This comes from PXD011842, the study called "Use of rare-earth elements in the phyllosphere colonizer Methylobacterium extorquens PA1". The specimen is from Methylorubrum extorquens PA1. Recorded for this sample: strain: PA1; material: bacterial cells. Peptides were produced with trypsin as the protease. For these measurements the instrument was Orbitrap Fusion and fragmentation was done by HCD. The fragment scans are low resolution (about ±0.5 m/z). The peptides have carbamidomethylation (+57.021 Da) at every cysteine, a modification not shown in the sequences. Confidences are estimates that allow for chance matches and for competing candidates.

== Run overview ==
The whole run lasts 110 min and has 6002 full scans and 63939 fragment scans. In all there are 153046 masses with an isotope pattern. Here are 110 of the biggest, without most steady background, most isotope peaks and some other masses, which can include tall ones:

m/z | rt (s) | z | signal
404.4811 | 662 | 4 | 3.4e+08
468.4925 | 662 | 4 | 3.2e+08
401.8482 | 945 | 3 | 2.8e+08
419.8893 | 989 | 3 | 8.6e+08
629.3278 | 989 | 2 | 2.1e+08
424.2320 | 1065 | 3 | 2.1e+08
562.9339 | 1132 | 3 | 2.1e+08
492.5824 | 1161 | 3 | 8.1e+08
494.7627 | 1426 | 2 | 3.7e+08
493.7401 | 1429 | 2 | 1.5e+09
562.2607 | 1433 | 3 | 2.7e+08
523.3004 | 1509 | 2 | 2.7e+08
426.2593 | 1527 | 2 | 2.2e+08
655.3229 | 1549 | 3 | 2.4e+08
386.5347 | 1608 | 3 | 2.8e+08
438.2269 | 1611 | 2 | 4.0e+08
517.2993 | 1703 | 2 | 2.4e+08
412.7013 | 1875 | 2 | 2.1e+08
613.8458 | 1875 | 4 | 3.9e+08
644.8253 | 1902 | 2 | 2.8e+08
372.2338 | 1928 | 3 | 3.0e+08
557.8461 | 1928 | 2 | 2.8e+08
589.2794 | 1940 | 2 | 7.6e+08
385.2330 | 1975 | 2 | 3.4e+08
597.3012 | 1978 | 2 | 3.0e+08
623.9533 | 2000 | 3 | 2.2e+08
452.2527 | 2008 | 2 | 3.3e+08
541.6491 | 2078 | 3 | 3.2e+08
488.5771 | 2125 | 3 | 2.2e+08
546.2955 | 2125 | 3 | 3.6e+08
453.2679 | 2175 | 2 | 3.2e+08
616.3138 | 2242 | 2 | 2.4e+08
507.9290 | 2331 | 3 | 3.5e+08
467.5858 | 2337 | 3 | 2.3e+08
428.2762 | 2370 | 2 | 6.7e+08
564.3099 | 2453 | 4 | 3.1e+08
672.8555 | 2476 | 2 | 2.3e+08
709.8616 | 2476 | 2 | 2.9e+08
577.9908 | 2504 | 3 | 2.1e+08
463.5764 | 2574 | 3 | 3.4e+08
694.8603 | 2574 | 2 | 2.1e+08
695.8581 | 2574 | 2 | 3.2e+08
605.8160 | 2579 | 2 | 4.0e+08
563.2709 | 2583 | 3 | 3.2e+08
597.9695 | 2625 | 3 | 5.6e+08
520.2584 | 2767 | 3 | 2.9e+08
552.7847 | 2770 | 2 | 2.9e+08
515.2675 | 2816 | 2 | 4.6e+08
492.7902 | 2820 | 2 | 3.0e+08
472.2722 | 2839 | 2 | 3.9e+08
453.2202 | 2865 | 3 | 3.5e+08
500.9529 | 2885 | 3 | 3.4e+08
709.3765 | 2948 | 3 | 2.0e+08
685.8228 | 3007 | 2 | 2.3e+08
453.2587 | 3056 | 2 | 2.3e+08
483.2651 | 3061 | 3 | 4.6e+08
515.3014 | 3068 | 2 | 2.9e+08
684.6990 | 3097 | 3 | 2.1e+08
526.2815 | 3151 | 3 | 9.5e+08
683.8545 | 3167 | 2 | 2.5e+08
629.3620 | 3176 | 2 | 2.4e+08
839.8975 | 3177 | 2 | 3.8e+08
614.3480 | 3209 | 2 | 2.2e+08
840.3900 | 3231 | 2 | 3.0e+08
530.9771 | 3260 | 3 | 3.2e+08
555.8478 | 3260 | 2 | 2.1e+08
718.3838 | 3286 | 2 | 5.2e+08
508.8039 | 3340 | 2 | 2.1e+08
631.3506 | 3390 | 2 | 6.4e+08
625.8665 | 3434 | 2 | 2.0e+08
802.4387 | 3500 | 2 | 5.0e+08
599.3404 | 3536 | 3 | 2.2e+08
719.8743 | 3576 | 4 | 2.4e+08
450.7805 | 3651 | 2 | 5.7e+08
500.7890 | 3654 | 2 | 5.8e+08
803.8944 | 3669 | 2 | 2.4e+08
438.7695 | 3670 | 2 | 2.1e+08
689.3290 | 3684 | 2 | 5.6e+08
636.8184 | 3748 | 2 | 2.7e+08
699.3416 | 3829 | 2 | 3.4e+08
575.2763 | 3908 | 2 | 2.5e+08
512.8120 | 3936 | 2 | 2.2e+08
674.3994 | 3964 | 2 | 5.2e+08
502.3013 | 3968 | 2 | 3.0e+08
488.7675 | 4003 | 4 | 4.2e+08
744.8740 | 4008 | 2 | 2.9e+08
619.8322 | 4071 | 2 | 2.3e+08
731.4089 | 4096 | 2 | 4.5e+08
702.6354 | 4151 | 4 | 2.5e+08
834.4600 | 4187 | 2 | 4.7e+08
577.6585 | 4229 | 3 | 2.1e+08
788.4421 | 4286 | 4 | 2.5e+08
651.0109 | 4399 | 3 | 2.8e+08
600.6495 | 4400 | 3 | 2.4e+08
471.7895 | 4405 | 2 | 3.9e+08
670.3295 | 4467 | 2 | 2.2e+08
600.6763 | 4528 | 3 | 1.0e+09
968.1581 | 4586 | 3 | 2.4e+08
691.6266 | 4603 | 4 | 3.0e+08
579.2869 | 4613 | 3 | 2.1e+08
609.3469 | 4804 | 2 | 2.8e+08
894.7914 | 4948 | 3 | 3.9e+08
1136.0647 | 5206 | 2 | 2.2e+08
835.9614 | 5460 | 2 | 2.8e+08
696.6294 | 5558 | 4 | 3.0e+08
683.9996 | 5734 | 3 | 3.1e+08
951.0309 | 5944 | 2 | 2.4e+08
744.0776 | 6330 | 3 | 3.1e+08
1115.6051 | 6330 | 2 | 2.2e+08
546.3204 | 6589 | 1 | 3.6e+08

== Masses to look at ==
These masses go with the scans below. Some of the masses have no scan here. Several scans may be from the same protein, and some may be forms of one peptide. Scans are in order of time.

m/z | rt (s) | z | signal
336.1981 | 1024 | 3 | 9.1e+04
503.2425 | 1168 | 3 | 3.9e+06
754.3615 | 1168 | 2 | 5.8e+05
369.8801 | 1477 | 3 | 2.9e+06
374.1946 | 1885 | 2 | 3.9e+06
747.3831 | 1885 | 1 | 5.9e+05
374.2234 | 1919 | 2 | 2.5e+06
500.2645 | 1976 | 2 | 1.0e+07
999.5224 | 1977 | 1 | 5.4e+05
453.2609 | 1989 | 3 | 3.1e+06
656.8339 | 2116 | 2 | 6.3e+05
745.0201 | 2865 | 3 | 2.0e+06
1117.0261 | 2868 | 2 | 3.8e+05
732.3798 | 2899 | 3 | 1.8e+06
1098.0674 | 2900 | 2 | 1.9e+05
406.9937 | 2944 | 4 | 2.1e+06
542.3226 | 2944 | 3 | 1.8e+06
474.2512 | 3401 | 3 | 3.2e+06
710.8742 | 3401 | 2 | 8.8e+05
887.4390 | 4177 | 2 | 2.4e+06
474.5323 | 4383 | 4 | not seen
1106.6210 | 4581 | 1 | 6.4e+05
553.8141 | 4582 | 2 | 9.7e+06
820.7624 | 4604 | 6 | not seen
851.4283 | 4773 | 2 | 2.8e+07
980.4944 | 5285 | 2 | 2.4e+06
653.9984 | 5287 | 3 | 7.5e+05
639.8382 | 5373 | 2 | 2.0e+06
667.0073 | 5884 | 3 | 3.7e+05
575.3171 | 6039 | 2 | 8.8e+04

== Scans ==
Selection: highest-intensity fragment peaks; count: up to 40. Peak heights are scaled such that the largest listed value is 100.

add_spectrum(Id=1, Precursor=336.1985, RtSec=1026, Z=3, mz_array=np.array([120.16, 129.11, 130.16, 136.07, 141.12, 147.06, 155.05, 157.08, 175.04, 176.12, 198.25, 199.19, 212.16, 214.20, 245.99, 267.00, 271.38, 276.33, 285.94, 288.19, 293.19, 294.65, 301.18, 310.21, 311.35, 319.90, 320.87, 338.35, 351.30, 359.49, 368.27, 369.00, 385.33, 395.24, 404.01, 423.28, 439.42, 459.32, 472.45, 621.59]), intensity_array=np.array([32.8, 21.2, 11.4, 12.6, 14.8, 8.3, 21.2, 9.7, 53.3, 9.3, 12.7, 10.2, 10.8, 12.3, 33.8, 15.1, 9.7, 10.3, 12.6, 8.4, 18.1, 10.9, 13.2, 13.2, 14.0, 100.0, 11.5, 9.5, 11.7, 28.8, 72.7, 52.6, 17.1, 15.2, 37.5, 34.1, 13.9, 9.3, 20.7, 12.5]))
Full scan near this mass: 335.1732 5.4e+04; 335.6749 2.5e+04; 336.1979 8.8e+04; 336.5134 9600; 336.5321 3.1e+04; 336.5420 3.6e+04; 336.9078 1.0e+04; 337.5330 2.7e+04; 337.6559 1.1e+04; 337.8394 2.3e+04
Putative peptide: EAAPPRPIR 0.99
From: Uncharacterized protein (KEC54_09160, A0AAX3WMQ6, Methylorubrum extorquens)
Peak labels: 157.08 = y1-H2O; 175.04 = y1; 245.99 = y6+++; 271.38 = y4++; 288.19 = y2; 319.90 = y5++; 368.27 = y6++; 369.00 = b4; 385.33 = y3; 404.01 = y7++; 439.42 = y8++

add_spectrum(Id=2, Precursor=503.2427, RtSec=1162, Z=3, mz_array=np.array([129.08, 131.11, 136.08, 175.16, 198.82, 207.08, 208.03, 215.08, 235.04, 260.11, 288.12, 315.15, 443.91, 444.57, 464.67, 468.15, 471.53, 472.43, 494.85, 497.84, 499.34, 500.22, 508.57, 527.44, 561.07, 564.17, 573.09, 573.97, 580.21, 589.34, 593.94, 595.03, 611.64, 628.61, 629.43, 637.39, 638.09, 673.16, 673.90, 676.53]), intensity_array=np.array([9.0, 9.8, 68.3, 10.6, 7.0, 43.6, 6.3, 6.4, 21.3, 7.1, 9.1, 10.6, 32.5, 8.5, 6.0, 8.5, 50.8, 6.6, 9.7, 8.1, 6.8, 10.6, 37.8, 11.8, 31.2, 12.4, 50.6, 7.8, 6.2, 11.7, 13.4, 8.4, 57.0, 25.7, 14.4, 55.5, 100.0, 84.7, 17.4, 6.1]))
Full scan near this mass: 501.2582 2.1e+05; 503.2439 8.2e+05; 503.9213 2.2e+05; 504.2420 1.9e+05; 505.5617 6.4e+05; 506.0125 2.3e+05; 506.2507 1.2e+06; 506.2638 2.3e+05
Putative peptide: YAEEEGAEAQRVR 0.99
From: 3,4-dihydroxy-2-butanone 4-phosphate synthase (ribAB, A0A2N9APT2, Methylorubrum extorquens)
Peak labels: 136.08 = imm Y; 175.16 = y1; 207.08 = a2; 235.04 = b2; 315.15 = y5++; 443.91 = y8++; 499.34 = y9-H2O++; 508.57 = y9++; 573.09 = y10++; 637.39 = y11++; 673.16 = y12++

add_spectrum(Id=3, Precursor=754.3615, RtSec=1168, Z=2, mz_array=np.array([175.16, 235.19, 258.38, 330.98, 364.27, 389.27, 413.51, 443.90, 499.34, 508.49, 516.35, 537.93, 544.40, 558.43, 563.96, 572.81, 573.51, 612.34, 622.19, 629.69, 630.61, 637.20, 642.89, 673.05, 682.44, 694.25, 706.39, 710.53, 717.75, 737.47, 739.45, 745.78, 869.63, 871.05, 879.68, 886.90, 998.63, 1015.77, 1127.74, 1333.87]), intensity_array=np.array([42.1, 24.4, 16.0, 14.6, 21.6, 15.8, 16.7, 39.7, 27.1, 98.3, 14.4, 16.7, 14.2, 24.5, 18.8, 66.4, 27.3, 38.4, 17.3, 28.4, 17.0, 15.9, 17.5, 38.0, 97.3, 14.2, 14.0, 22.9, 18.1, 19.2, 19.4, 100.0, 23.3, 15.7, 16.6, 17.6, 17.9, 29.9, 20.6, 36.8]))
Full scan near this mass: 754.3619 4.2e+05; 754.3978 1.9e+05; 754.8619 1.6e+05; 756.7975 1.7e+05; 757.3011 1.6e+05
Same neutral mass as scan 2, in a different charge state and at about the same time. Recurring here: scan 2's b2, y1, y8++, y9++, y10++ and y12++.
Putative peptide: YAEEEGAEAQRVR 0.99
From: 3,4-dihydroxy-2-butanone 4-phosphate synthase (ribAB, A0A2N9APT2, Methylorubrum extorquens)
Peak labels: 175.16 = y1; 235.19 = b2; 364.27 = b3; 413.51 = y3-NH3; 443.90 = y8++; 508.49 = y9++; 558.43 = y4; 563.96 = y10-H2O++; 572.81 = y10++; 622.19 = b5; 629.69 = y5; 673.05 = y12++; 745.78 = parent-H2O++; 869.63 = y8-NH3; 879.68 = b8; 998.63 = y9-NH3; 1015.77 = y9; 1127.74 = y10-NH3; 1333.87 = b12

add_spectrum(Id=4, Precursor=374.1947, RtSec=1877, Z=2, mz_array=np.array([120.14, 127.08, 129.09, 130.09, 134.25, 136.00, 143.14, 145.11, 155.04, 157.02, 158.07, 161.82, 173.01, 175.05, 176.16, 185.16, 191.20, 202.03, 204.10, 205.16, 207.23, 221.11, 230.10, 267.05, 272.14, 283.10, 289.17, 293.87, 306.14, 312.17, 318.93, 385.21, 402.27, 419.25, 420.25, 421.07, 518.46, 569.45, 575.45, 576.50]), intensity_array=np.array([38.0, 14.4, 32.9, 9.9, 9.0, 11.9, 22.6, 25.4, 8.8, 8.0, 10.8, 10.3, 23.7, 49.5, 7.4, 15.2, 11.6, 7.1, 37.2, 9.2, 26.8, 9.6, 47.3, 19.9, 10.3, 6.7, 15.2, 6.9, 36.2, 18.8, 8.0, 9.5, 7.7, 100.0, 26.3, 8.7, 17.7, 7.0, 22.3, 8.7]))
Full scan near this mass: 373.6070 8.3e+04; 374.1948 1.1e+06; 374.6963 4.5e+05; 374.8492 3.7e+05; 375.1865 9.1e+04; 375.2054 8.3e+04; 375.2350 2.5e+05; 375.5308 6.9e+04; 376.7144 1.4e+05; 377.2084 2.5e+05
Putative peptide: DGGVLMR 0.99
From: 3,4-dihydroxy-2-butanone 4-phosphate synthase (ribAB, A0A2N9APT2, Methylorubrum extorquens)
Peak labels: 145.11 = a2; 155.04 = b2-H2O; 157.02 = y1-H2O; 158.07 = y1-NH3; 173.01 = b2; 175.05 = y1; 202.03 = a3; 230.10 = b3; 289.17 = y2-NH3; 306.14 = y2; 402.27 = y3-NH3; 419.25 = y3; 420.25 = y3 iso1; 518.46 = y4; 575.45 = y5; 576.50 = y5 iso1

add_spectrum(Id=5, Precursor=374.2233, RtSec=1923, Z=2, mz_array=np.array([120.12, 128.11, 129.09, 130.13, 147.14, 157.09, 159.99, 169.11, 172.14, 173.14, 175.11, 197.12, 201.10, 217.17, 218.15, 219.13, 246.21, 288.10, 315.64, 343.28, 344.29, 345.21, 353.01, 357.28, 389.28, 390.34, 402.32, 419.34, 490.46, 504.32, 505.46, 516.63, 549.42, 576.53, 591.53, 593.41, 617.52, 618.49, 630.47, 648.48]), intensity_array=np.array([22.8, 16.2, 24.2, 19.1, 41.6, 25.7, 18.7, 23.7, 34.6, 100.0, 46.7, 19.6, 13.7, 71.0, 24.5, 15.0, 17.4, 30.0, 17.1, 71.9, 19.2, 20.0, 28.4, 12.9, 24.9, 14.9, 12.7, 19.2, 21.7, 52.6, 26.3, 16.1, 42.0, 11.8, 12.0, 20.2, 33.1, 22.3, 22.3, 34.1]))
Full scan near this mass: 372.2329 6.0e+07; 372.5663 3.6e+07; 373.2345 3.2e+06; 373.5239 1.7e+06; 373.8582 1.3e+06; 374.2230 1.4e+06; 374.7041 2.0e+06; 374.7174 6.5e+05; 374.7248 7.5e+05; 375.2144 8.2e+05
Putative peptide: VGTFPVK 0.99
From: 3,4-dihydroxy-2-butanone 4-phosphate synthase (ribAB, A0A2N9APT2, Methylorubrum extorquens)
Peak labels: 120.12 = imm F; 129.09 = a2 or y1-H2O; 147.14 = y1; 157.09 = b2; 246.21 = y2; 343.28 = y3; 490.46 = y4; 591.53 = y5; 648.48 = y6

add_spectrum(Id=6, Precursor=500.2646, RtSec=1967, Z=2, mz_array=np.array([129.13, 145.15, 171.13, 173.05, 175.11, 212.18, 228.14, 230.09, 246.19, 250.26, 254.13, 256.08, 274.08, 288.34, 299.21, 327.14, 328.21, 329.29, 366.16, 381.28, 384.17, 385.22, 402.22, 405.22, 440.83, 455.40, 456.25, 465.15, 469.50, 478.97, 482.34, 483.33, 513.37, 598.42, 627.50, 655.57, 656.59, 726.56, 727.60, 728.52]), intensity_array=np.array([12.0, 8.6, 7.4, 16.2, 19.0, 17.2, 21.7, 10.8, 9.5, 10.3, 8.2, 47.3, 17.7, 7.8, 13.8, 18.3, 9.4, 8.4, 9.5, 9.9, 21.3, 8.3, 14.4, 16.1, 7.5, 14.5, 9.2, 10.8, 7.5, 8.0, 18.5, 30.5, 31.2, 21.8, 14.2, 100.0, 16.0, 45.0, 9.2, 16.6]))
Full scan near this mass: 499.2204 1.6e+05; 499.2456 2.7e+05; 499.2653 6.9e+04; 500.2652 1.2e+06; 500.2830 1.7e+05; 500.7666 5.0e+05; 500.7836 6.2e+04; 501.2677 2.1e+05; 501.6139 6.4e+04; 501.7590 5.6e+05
Putative peptide: DGTAGVPLNR 0.99
From: 3,4-dihydroxy-2-butanone 4-phosphate synthase (ribAB, A0A2N9APT2, Methylorubrum extorquens)
Peak labels: 145.15 = a2; 173.05 = b2; 175.11 = y1; 246.19 = a3; 256.08 = b3-H2O; 274.08 = b3; 327.14 = b4-H2O; 384.17 = b5-H2O or y3-H2O; 402.22 = y3 or b5; 482.34 = y4-NH3; 483.33 = b6-H2O; 598.42 = y5 or b7; 655.57 = y6; 656.59 = y6 iso1; 726.56 = y7; 727.60 = y7 iso1

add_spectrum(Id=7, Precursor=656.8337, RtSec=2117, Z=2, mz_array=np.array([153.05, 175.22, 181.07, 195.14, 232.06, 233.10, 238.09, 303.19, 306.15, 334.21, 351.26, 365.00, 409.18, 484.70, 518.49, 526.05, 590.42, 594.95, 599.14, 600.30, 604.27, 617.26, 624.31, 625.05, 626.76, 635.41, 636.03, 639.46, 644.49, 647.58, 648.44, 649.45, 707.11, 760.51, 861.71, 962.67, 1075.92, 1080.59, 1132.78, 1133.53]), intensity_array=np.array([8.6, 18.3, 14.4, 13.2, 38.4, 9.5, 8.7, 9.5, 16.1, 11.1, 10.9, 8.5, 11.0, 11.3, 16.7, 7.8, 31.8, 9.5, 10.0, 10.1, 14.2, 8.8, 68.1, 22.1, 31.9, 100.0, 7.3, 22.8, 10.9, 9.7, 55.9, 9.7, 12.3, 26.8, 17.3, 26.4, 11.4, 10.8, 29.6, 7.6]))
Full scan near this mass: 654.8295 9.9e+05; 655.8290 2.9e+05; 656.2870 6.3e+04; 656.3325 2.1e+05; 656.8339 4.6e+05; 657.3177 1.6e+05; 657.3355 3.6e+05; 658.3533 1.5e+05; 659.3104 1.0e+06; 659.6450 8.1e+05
Putative peptide: [Carbamyl]-HGLTTGISAEQR 0.90
From: 3,4-dihydroxy-2-butanone 4-phosphate synthase (ribAB, A0A2N9APT2, Methylorubrum extorquens)
Peak labels: 153.05 = a1; 175.22 = y1; 181.07 = b1; 238.09 = b2; 303.19 = y2; 351.26 = b3; 590.42 = y5; 760.51 = y7; 861.71 = y8; 962.67 = y9; 1075.92 = y10; 1132.78 = y11

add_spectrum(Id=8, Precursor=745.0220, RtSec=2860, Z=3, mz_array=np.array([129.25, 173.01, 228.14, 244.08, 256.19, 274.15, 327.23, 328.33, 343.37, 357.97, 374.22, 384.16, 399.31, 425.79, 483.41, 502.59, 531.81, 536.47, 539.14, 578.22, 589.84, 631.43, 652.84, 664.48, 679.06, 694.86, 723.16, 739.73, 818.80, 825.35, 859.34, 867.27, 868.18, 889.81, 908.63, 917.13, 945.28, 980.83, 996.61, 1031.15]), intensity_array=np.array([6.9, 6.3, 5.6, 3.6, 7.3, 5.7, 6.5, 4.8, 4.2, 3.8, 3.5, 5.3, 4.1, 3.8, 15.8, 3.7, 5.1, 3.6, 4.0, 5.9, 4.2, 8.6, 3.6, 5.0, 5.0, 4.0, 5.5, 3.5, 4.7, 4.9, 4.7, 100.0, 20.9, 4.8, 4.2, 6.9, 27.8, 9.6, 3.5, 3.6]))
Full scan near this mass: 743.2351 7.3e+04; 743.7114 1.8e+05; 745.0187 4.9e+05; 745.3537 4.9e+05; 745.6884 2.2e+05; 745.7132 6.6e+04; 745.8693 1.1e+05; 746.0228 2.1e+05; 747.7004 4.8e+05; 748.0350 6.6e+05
Putative peptide: DGTAGVPLNRYAEEEGAEAQR 0.90
From: 3,4-dihydroxy-2-butanone 4-phosphate synthase (ribAB, A0A2N9APT2, Methylorubrum extorquens)
Peak labels: 173.01 = b2; 256.19 = b3-H2O; 274.15 = b3; 327.23 = b4-H2O; 374.22 = y3; 384.16 = b5-H2O; 631.43 = y6; 825.35 = b9; 867.27 = y15++; 945.28 = y17++; 980.83 = y18++; 1031.15 = y19++

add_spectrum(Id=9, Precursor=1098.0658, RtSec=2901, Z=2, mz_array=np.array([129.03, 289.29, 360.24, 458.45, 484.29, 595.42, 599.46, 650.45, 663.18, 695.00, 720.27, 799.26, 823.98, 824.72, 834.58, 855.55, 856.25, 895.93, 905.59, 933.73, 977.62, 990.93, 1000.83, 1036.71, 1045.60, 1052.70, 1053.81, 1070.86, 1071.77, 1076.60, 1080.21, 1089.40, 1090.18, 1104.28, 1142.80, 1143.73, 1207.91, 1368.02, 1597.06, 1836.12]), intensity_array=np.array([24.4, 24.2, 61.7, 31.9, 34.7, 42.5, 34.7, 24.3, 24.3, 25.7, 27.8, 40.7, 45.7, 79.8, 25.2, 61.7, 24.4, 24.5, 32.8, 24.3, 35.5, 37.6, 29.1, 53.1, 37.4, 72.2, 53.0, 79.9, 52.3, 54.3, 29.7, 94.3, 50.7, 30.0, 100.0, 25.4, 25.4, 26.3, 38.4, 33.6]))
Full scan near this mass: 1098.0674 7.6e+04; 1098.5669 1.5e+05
Putative peptide: LESGVICASAGNHAQGVALAAAK 0.90
From: L-threonine dehydratase (ilvA, A0A2N9AQA7, Methylorubrum extorquens)
Peak labels: 129.03 = y1-H2O; 289.29 = y3; 360.24 = y4; 458.45 = a5; 599.46 = b6; 799.26 = y17++; 855.55 = y18++; 895.93 = y19-H2O++; 933.73 = y20++; 1036.71 = y11; 1045.60 = b11; 1089.40 = parent-H2O++; 1207.91 = y13; 1368.02 = b14; 1597.06 = y17; 1836.12 = b19

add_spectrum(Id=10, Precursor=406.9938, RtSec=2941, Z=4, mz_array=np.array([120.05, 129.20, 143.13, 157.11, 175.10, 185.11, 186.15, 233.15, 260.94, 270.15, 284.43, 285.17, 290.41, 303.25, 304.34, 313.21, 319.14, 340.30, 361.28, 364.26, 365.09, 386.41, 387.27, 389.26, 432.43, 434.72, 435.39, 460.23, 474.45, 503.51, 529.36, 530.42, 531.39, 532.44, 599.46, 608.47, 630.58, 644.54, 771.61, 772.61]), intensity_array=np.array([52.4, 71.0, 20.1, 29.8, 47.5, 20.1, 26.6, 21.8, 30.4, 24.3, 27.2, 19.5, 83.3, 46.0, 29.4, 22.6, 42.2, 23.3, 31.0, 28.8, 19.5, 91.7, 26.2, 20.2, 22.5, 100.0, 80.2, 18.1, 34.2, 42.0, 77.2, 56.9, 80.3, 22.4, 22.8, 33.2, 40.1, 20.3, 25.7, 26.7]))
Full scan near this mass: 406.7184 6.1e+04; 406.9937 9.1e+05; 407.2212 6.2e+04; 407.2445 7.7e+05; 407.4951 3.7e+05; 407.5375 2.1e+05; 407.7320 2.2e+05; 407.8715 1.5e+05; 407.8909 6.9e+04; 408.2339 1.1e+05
Putative peptide: IFVGINLPGGKPEKR 0.99
From: L-threonine dehydratase (ilvA, A0A2N9AQA7, Methylorubrum extorquens)
Peak labels: 120.05 = imm F; 157.11 = y1-H2O; 175.10 = y1; 233.15 = a2; 290.41 = y8+++; 303.25 = y2; 386.41 = y7++; 389.26 = a4; 432.43 = y3; 434.72 = y8++; 529.36 = y4; 644.54 = b6; 771.61 = y7

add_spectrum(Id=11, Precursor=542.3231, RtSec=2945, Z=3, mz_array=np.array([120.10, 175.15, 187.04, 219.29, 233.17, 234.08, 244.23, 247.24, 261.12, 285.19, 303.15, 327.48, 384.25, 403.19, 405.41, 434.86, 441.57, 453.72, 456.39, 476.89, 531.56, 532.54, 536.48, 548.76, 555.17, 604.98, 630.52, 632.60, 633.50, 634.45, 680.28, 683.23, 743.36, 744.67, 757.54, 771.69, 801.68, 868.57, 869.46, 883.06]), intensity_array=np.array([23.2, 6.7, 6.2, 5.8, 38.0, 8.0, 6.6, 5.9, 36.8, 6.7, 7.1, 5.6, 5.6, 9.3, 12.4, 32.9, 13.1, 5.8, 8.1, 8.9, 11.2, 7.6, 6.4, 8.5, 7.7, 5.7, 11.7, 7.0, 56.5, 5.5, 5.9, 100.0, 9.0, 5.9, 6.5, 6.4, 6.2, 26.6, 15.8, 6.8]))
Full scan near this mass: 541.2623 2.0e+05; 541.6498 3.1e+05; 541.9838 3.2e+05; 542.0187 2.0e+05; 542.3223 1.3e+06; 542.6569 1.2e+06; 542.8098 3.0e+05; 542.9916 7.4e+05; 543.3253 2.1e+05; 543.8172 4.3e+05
The same neutral mass as scan 10, in a different charge state and at about the same time. Recurring here: scan 10's y1, y2 and y8++.
Putative peptide: IFVGINLPGGKPEKR 0.99
From: L-threonine dehydratase (ilvA, A0A2N9AQA7, Methylorubrum extorquens)
Peak labels: 120.10 = imm F; 175.15 = y1; 233.17 = a2; 261.12 = b2; 285.19 = y2-H2O; 303.15 = y2; 434.86 = y8++; 456.39 = b9++; 536.48 = parent-H2O+++; 548.76 = b11++ or y10++; 604.98 = y11++; 633.50 = y12++; 683.23 = y13++; 757.54 = b7; 868.57 = y8; 869.46 = y8 iso1

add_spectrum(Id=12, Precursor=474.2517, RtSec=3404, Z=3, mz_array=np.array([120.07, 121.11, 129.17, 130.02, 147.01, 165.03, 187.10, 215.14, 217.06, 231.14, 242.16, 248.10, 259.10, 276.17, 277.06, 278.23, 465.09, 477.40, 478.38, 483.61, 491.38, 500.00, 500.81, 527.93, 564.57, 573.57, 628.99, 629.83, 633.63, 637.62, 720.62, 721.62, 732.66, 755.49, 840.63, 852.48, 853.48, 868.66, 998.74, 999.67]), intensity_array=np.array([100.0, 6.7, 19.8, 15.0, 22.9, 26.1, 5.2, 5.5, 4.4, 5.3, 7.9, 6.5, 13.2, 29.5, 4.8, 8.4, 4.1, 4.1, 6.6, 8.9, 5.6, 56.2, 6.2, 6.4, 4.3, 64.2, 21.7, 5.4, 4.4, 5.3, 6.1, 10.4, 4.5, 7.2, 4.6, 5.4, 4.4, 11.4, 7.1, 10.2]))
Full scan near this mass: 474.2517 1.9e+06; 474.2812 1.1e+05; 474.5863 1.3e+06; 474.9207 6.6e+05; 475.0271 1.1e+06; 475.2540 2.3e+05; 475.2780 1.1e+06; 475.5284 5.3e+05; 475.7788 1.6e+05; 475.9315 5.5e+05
Putative peptide: FQFPERPGALMK 0.90
From: L-threonine dehydratase (ilvA, A0A2N9AQA7, Methylorubrum extorquens)
Peak labels: 120.07 = imm F; 129.17 = y1-H2O; 147.01 = y1; 248.10 = a2; 259.10 = b2-NH3; 276.17 = b2; 278.23 = y2; 500.00 = y9++; 573.57 = y10++; 628.99 = b11-H2O++ or y11-NH3++; 755.49 = y7-NH3; 998.74 = y9

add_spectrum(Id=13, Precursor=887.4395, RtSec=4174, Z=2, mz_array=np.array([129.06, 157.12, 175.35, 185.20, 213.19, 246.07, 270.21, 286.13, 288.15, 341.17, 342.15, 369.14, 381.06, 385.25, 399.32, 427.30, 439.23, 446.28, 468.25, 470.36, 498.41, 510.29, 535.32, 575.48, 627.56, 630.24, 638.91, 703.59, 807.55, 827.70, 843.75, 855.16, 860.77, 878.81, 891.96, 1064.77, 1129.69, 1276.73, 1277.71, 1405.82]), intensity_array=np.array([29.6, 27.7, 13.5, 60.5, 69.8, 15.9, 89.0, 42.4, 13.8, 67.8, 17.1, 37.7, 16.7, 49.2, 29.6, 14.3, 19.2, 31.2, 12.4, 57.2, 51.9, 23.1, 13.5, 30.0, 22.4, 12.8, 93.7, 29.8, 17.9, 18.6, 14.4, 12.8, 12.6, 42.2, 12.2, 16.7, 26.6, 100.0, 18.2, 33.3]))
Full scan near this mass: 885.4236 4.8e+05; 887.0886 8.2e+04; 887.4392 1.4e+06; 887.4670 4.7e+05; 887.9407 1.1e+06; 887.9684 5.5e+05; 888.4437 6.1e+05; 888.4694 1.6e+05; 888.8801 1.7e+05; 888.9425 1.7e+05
Putative peptide: VIGVEPDDAATMSEALR 0.99
From: L-threonine dehydratase (ilvA, A0A2N9AQA7, Methylorubrum extorquens)
Peak labels: 157.12 = y1-H2O; 175.35 = y1; 185.20 = a2; 213.19 = b2; 270.21 = b3; 288.15 = y2; 369.14 = b4; 470.36 = a5 or y4-H2O; 498.41 = b5; 575.48 = y5; 638.91 = y12++; 703.59 = y13++; 807.55 = y7; 878.81 = parent-H2O++; 1064.77 = y10; 1276.73 = y12; 1277.71 = y12 iso1; 1405.82 = y13

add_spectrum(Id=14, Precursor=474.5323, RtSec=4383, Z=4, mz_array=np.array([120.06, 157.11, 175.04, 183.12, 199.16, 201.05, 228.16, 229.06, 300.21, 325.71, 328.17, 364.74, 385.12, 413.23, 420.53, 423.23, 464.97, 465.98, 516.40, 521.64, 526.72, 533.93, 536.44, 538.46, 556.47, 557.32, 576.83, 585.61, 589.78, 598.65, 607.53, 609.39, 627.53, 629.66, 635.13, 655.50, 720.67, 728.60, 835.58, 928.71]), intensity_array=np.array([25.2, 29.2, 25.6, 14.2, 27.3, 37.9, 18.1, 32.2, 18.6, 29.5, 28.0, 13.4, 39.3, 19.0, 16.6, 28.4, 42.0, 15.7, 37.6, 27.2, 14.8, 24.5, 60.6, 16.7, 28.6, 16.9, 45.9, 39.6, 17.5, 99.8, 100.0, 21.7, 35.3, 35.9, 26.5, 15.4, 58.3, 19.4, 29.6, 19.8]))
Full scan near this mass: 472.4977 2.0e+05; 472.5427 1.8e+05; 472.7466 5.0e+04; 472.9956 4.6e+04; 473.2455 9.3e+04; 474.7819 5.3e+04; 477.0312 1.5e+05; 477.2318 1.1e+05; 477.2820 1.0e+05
Putative peptide: EVGLGAQILRDLGVVSIR 0.20; or IDAPIVVRSSSIGLGAALR 0.05
From: 3,4-dihydroxy-2-butanone 4-phosphate synthase (ribAB, A0A2N9APT2, Methylorubrum extorquens), if the peptide is right
Peak labels for the leading candidate: 157.11 = y1-H2O; 175.04 = y1; 201.05 = a2; 229.06 = b2; 556.47 = y16+++ or y5-NH3; 576.83 = b11++; 655.50 = b7; 720.67 = y13++

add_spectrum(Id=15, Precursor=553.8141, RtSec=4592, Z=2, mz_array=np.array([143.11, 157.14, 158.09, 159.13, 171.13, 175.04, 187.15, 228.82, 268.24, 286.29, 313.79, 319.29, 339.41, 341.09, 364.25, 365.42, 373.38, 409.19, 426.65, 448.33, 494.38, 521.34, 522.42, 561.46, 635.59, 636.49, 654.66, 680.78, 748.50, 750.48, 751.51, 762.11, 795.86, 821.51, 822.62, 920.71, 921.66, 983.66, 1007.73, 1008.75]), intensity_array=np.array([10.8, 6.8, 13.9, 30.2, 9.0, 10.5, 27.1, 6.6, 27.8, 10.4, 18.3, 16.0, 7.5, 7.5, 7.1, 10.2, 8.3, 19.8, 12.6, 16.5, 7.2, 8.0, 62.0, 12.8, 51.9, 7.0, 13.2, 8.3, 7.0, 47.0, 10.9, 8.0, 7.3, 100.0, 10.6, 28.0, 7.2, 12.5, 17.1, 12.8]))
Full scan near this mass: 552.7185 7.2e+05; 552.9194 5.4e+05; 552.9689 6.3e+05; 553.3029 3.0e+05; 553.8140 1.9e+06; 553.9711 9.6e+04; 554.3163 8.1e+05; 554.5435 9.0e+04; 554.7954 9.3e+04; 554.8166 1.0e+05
Putative peptide: VSVADLIAYR 0.99
From: 3,4-dihydroxy-2-butanone 4-phosphate synthase (ribAB, A0A2N9APT2, Methylorubrum extorquens)
Peak labels: 157.14 = y1-H2O; 158.09 = y1-NH3; 159.13 = a2; 175.04 = y1; 187.15 = b2; 268.24 = b3-H2O; 286.29 = b3; 339.41 = b4-H2O; 409.19 = y3; 522.42 = y4; 635.59 = y5; 636.49 = y5 iso1; 750.48 = y6; 821.51 = y7; 822.62 = y7 iso1; 920.71 = y8; 921.66 = y8 iso1; 1007.73 = y9; 1008.75 = y9 iso1

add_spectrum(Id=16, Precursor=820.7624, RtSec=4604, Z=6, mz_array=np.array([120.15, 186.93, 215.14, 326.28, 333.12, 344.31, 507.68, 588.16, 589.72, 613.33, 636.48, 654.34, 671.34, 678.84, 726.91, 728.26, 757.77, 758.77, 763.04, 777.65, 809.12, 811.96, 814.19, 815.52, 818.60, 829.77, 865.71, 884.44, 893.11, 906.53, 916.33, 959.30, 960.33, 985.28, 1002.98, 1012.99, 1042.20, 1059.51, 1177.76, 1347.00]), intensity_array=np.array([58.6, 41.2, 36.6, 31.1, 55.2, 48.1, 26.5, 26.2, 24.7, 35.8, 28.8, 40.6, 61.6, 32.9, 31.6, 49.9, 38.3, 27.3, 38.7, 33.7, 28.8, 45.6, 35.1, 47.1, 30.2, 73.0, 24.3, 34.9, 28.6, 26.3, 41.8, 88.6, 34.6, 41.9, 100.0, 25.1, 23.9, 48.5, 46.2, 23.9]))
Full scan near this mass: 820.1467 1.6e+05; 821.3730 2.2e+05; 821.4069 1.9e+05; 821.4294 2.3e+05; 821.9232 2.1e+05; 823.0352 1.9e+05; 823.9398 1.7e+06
Putative peptide: no reliable match

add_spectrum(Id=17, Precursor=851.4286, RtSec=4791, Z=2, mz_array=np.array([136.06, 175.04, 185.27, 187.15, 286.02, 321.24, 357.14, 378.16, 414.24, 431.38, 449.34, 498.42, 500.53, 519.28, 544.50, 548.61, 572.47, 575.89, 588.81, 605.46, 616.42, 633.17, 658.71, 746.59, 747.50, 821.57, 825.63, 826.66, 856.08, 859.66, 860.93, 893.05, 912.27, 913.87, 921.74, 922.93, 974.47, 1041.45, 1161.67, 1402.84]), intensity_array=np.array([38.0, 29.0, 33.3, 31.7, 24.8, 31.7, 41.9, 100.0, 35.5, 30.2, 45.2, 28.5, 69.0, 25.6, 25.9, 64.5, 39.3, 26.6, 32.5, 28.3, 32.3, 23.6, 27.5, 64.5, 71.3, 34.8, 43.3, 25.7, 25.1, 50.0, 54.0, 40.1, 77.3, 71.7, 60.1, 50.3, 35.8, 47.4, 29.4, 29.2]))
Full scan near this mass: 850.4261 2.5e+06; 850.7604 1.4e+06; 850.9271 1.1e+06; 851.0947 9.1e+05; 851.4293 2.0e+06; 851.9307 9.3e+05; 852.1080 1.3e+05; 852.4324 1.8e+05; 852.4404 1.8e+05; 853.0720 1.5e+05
Putative peptide: VYDVAIESPLDPMPR 0.98
From: L-threonine dehydratase (ilvA, A0A2N9AQA7, Methylorubrum extorquens)
Peak labels: 136.06 = imm Y; 175.04 = y1; 378.16 = b3; 500.53 = y4; 633.17 = a6; 825.63 = y7; 826.66 = y7 iso1; 912.27 = y8; 974.47 = b9; 1041.45 = y9

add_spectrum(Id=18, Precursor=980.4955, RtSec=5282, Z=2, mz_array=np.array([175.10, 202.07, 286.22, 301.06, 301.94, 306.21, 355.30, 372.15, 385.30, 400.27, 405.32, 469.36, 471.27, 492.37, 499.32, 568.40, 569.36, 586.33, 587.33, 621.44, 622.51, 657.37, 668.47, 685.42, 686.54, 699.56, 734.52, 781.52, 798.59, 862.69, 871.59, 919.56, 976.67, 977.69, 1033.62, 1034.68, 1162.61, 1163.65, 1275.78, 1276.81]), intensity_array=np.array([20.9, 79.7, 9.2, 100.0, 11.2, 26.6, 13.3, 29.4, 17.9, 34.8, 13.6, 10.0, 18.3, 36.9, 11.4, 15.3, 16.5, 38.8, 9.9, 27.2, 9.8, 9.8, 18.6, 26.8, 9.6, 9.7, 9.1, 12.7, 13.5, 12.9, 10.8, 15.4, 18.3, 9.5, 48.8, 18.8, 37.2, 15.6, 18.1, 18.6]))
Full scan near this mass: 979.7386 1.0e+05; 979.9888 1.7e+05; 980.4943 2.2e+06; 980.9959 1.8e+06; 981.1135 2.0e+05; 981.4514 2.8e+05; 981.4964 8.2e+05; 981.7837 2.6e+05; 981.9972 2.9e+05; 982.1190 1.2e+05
Putative peptide: SNVVADVIEGGGQIESVMR 0.99
From: 3,4-dihydroxy-2-butanone 4-phosphate synthase (ribAB, A0A2N9APT2, Methylorubrum extorquens)
Peak labels: 175.10 = y1; 202.07 = b2; 301.06 = b3; 306.21 = y2; 400.27 = b4; 405.32 = y3; 471.27 = b5; 492.37 = y4; 568.40 = b6-H2O; 569.36 = b6-NH3; 586.33 = b6; 587.33 = b6 iso1; 621.44 = y5; 622.51 = y5 iso1; 657.37 = a7; 668.47 = b7-NH3; 685.42 = b7; 686.54 = b7 iso1; 734.52 = y6; 781.52 = b8-NH3; 798.59 = b8; 862.69 = y7; 919.56 = y8; 976.67 = y9; 977.69 = y9 iso1; 1033.62 = y10; 1034.68 = y10 iso1; 1162.61 = y11; 1163.65 = y11 iso1; 1275.78 = y12

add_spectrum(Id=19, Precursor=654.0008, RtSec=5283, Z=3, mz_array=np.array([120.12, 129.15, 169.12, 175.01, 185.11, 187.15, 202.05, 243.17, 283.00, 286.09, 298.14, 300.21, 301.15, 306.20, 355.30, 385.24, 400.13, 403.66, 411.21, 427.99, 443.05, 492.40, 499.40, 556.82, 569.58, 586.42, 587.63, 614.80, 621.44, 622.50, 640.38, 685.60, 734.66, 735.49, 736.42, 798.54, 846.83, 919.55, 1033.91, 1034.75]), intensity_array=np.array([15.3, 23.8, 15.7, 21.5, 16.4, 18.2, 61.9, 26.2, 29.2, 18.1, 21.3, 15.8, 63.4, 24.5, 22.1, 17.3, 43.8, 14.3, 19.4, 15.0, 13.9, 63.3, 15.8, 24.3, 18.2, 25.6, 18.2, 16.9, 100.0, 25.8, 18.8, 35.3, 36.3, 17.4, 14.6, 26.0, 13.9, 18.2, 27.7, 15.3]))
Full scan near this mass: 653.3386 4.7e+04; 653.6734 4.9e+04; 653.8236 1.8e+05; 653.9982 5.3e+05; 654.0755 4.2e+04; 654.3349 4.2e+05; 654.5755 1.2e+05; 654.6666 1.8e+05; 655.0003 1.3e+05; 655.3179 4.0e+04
Same neutral mass as scan 18, in a different charge state and at about the same time. Recurring here: that scan's b7, b8, y1, y2, y4, y5, y6 and y8.
Putative peptide: SNVVADVIEGGGQIESVMR 0.99
From: 3,4-dihydroxy-2-butanone 4-phosphate synthase (ribAB, A0A2N9APT2, Methylorubrum extorquens)
Peak labels: 175.01 = y1; 185.11 = b2-NH3; 202.05 = b2; 301.15 = b3; 306.20 = y2; 400.13 = b4; 492.40 = y4; 586.42 = b6; 621.44 = y5; 622.50 = y5 iso1; 685.60 = b7; 734.66 = y6; 735.49 = y6 iso1; 798.54 = b8; 919.55 = y8

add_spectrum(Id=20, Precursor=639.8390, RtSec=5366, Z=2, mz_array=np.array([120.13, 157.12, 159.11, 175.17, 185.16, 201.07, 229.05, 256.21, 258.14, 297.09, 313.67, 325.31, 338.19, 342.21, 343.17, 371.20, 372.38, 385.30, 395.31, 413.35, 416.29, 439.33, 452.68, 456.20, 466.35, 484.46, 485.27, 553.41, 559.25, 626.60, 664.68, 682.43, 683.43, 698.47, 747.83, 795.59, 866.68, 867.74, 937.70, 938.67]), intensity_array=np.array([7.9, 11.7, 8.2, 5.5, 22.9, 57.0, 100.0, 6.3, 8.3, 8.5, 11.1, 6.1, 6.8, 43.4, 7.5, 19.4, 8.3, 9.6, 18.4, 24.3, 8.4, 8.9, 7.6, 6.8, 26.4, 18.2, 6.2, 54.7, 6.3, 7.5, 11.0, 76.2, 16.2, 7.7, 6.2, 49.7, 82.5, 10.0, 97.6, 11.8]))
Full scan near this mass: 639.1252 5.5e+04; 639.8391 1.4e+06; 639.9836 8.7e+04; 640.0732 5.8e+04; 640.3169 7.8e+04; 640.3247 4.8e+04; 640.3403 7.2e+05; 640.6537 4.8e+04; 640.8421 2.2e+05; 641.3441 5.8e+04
Putative peptide: DLIAALESAGYR 0.99
From: L-threonine dehydratase (ilvA, A0A2N9AQA7, Methylorubrum extorquens)
Peak labels: 157.12 = y1-H2O; 175.17 = y1; 201.07 = a2; 229.05 = b2; 325.31 = b3-NH3; 338.19 = y2; 342.21 = b3; 385.30 = a4; 395.31 = y3 or b4-H2O; 413.35 = b4; 456.20 = a5; 466.35 = y4 or b5-H2O; 484.46 = b5; 485.27 = b5 iso1; 553.41 = y5; 682.43 = y6; 683.43 = y6 iso1; 698.47 = a7; 795.59 = y7; 866.68 = y8; 867.74 = y8 iso1; 937.70 = y9; 938.67 = y9 iso1

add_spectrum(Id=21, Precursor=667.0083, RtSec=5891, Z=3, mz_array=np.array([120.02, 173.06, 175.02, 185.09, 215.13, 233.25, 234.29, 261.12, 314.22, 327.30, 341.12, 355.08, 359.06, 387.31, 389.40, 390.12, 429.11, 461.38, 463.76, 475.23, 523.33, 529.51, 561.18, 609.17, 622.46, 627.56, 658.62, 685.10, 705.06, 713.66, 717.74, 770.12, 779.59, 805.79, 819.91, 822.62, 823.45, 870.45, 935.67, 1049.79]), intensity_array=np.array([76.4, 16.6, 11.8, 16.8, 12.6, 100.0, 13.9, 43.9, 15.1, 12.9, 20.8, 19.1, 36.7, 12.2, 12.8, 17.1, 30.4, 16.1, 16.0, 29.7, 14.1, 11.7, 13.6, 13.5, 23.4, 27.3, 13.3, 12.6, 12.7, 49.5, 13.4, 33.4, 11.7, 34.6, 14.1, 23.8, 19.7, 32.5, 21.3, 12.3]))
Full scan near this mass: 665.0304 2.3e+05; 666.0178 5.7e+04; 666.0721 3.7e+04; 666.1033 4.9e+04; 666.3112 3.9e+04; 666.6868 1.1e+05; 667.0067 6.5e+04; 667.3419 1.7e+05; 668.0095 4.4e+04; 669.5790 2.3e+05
Putative peptide: FLEALGDGFNISLFHYR 0.99
From: L-threonine dehydratase (ilvA, A0A2N9AQA7, Methylorubrum extorquens)
Peak labels: 120.02 = imm F; 175.02 = y1; 233.25 = a2; 261.12 = b2; 461.38 = b4; 475.23 = y3; 622.46 = y4; 627.56 = y10++; 685.10 = y11++; 713.66 = y12++; 770.12 = y13++; 805.79 = y14++; 822.62 = y6; 935.67 = y7; 1049.79 = y8

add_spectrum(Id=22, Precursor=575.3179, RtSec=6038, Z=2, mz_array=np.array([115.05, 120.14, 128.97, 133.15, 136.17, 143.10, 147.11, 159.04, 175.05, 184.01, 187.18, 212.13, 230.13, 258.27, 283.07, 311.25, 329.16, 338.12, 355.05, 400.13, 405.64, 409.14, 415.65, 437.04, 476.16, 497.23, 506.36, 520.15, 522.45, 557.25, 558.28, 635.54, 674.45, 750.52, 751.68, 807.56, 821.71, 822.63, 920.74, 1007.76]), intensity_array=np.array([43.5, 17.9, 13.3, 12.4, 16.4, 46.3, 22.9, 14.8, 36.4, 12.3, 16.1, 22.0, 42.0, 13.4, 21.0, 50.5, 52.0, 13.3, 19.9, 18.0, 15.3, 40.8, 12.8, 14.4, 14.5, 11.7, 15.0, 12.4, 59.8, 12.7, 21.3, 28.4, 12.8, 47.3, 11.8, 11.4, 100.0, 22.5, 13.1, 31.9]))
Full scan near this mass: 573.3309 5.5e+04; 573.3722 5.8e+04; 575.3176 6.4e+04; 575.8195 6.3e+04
Compared with scan 15, this peptide measures about 43.01 Da heavier. The peaks in common include scan 15's y1, y3, y4, y5, y6, y7, y8 and y9. Moved by the same mass: scan 15's b2 to 230.13, b3 to 329.16.
Putative peptide: [Carbamyl]-VSVADLIAYR 0.90
From: 3,4-dihydroxy-2-butanone 4-phosphate synthase (ribAB, A0A2N9APT2, Methylorubrum extorquens)
Peak labels: 115.05 = a1; 136.17 = imm Y; 143.10 = b1; 175.05 = y1; 212.13 = b2-H2O; 230.13 = b2; 311.25 = b3-H2O; 329.16 = b3; 338.12 = y2; 400.13 = b4; 409.14 = y3; 497.23 = b5-H2O; 522.45 = y4; 635.54 = y5; 750.52 = y6; 751.68 = y6 iso1; 821.71 = y7; 822.63 = y7 iso1; 920.74 = y8; 1007.76 = y9

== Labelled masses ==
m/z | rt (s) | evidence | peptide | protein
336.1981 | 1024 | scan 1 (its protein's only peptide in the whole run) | EAAPPRPIR | Uncharacterized protein (A0AAX3WMQ6) (rests on one peptide)
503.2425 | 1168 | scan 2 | YAEEEGAEAQRVR | ribAB
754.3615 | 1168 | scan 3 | YAEEEGAEAQRVR | ribAB
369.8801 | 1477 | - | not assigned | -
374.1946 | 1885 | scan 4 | DGGVLMR | ribAB
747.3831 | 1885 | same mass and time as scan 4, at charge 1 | DGGVLMR | ribAB
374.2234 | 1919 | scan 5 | VGTFPVK | ribAB
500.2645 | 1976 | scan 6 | DGTAGVPLNR | ribAB
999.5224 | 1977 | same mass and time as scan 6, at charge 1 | DGTAGVPLNR | ribAB
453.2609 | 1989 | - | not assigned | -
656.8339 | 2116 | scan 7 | [Carbamyl]-HGLTTGISAEQR | ribAB
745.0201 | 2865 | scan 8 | DGTAGVPLNRYAEEEGAEAQR | ribAB
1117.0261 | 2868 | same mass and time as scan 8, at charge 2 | DGTAGVPLNRYAEEEGAEAQR | ribAB
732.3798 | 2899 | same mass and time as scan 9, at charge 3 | LESGVICASAGNHAQGVALAAAK | ilvA
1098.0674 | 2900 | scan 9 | LESGVICASAGNHAQGVALAAAK | ilvA
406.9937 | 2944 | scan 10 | IFVGINLPGGKPEKR | ilvA
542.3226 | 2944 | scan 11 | IFVGINLPGGKPEKR | ilvA
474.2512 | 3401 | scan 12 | FQFPERPGALMK | ilvA
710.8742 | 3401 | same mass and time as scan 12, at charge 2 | FQFPERPGALMK | ilvA
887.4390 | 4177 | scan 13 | VIGVEPDDAATMSEALR | ilvA
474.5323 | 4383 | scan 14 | EVGLGAQILRDLGVVSIR (only a guess) | ribAB, if the peptide is right
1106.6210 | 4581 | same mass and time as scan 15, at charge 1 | VSVADLIAYR | ribAB
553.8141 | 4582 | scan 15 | VSVADLIAYR | ribAB
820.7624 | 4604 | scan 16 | not assigned | -
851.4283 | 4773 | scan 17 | VYDVAIESPLDPMPR | ilvA
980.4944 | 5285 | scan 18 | SNVVADVIEGGGQIESVMR | ribAB
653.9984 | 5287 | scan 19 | SNVVADVIEGGGQIESVMR | ribAB
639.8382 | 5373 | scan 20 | DLIAALESAGYR | ilvA
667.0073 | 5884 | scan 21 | FLEALGDGFNISLFHYR | ilvA
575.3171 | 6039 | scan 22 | [Carbamyl]-VSVADLIAYR | ribAB

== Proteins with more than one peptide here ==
- Scans 2, 3, 4, 5, 6, 7, 8, 15, 18, 19 and 22: 8 peptides of 3,4-dihydroxy-2-butanone 4-phosphate synthase (ribAB, A0A2N9APT2, Methylorubrum extorquens). These scans cover residues 114-125, 155-161, 211-220, 230-236, 277-295 and 310-332 of its 380 residues. Scan 14 may belong here too.
- Scans 9, 10, 11, 12, 13, 17, 20 and 21: 7 peptides of L-threonine dehydratase (ilvA, A0A2N9AQA7, Methylorubrum extorquens). These scans cover residues 53-67, 106-128, 238-254, 407-433 and 466-494 of its 550 residues.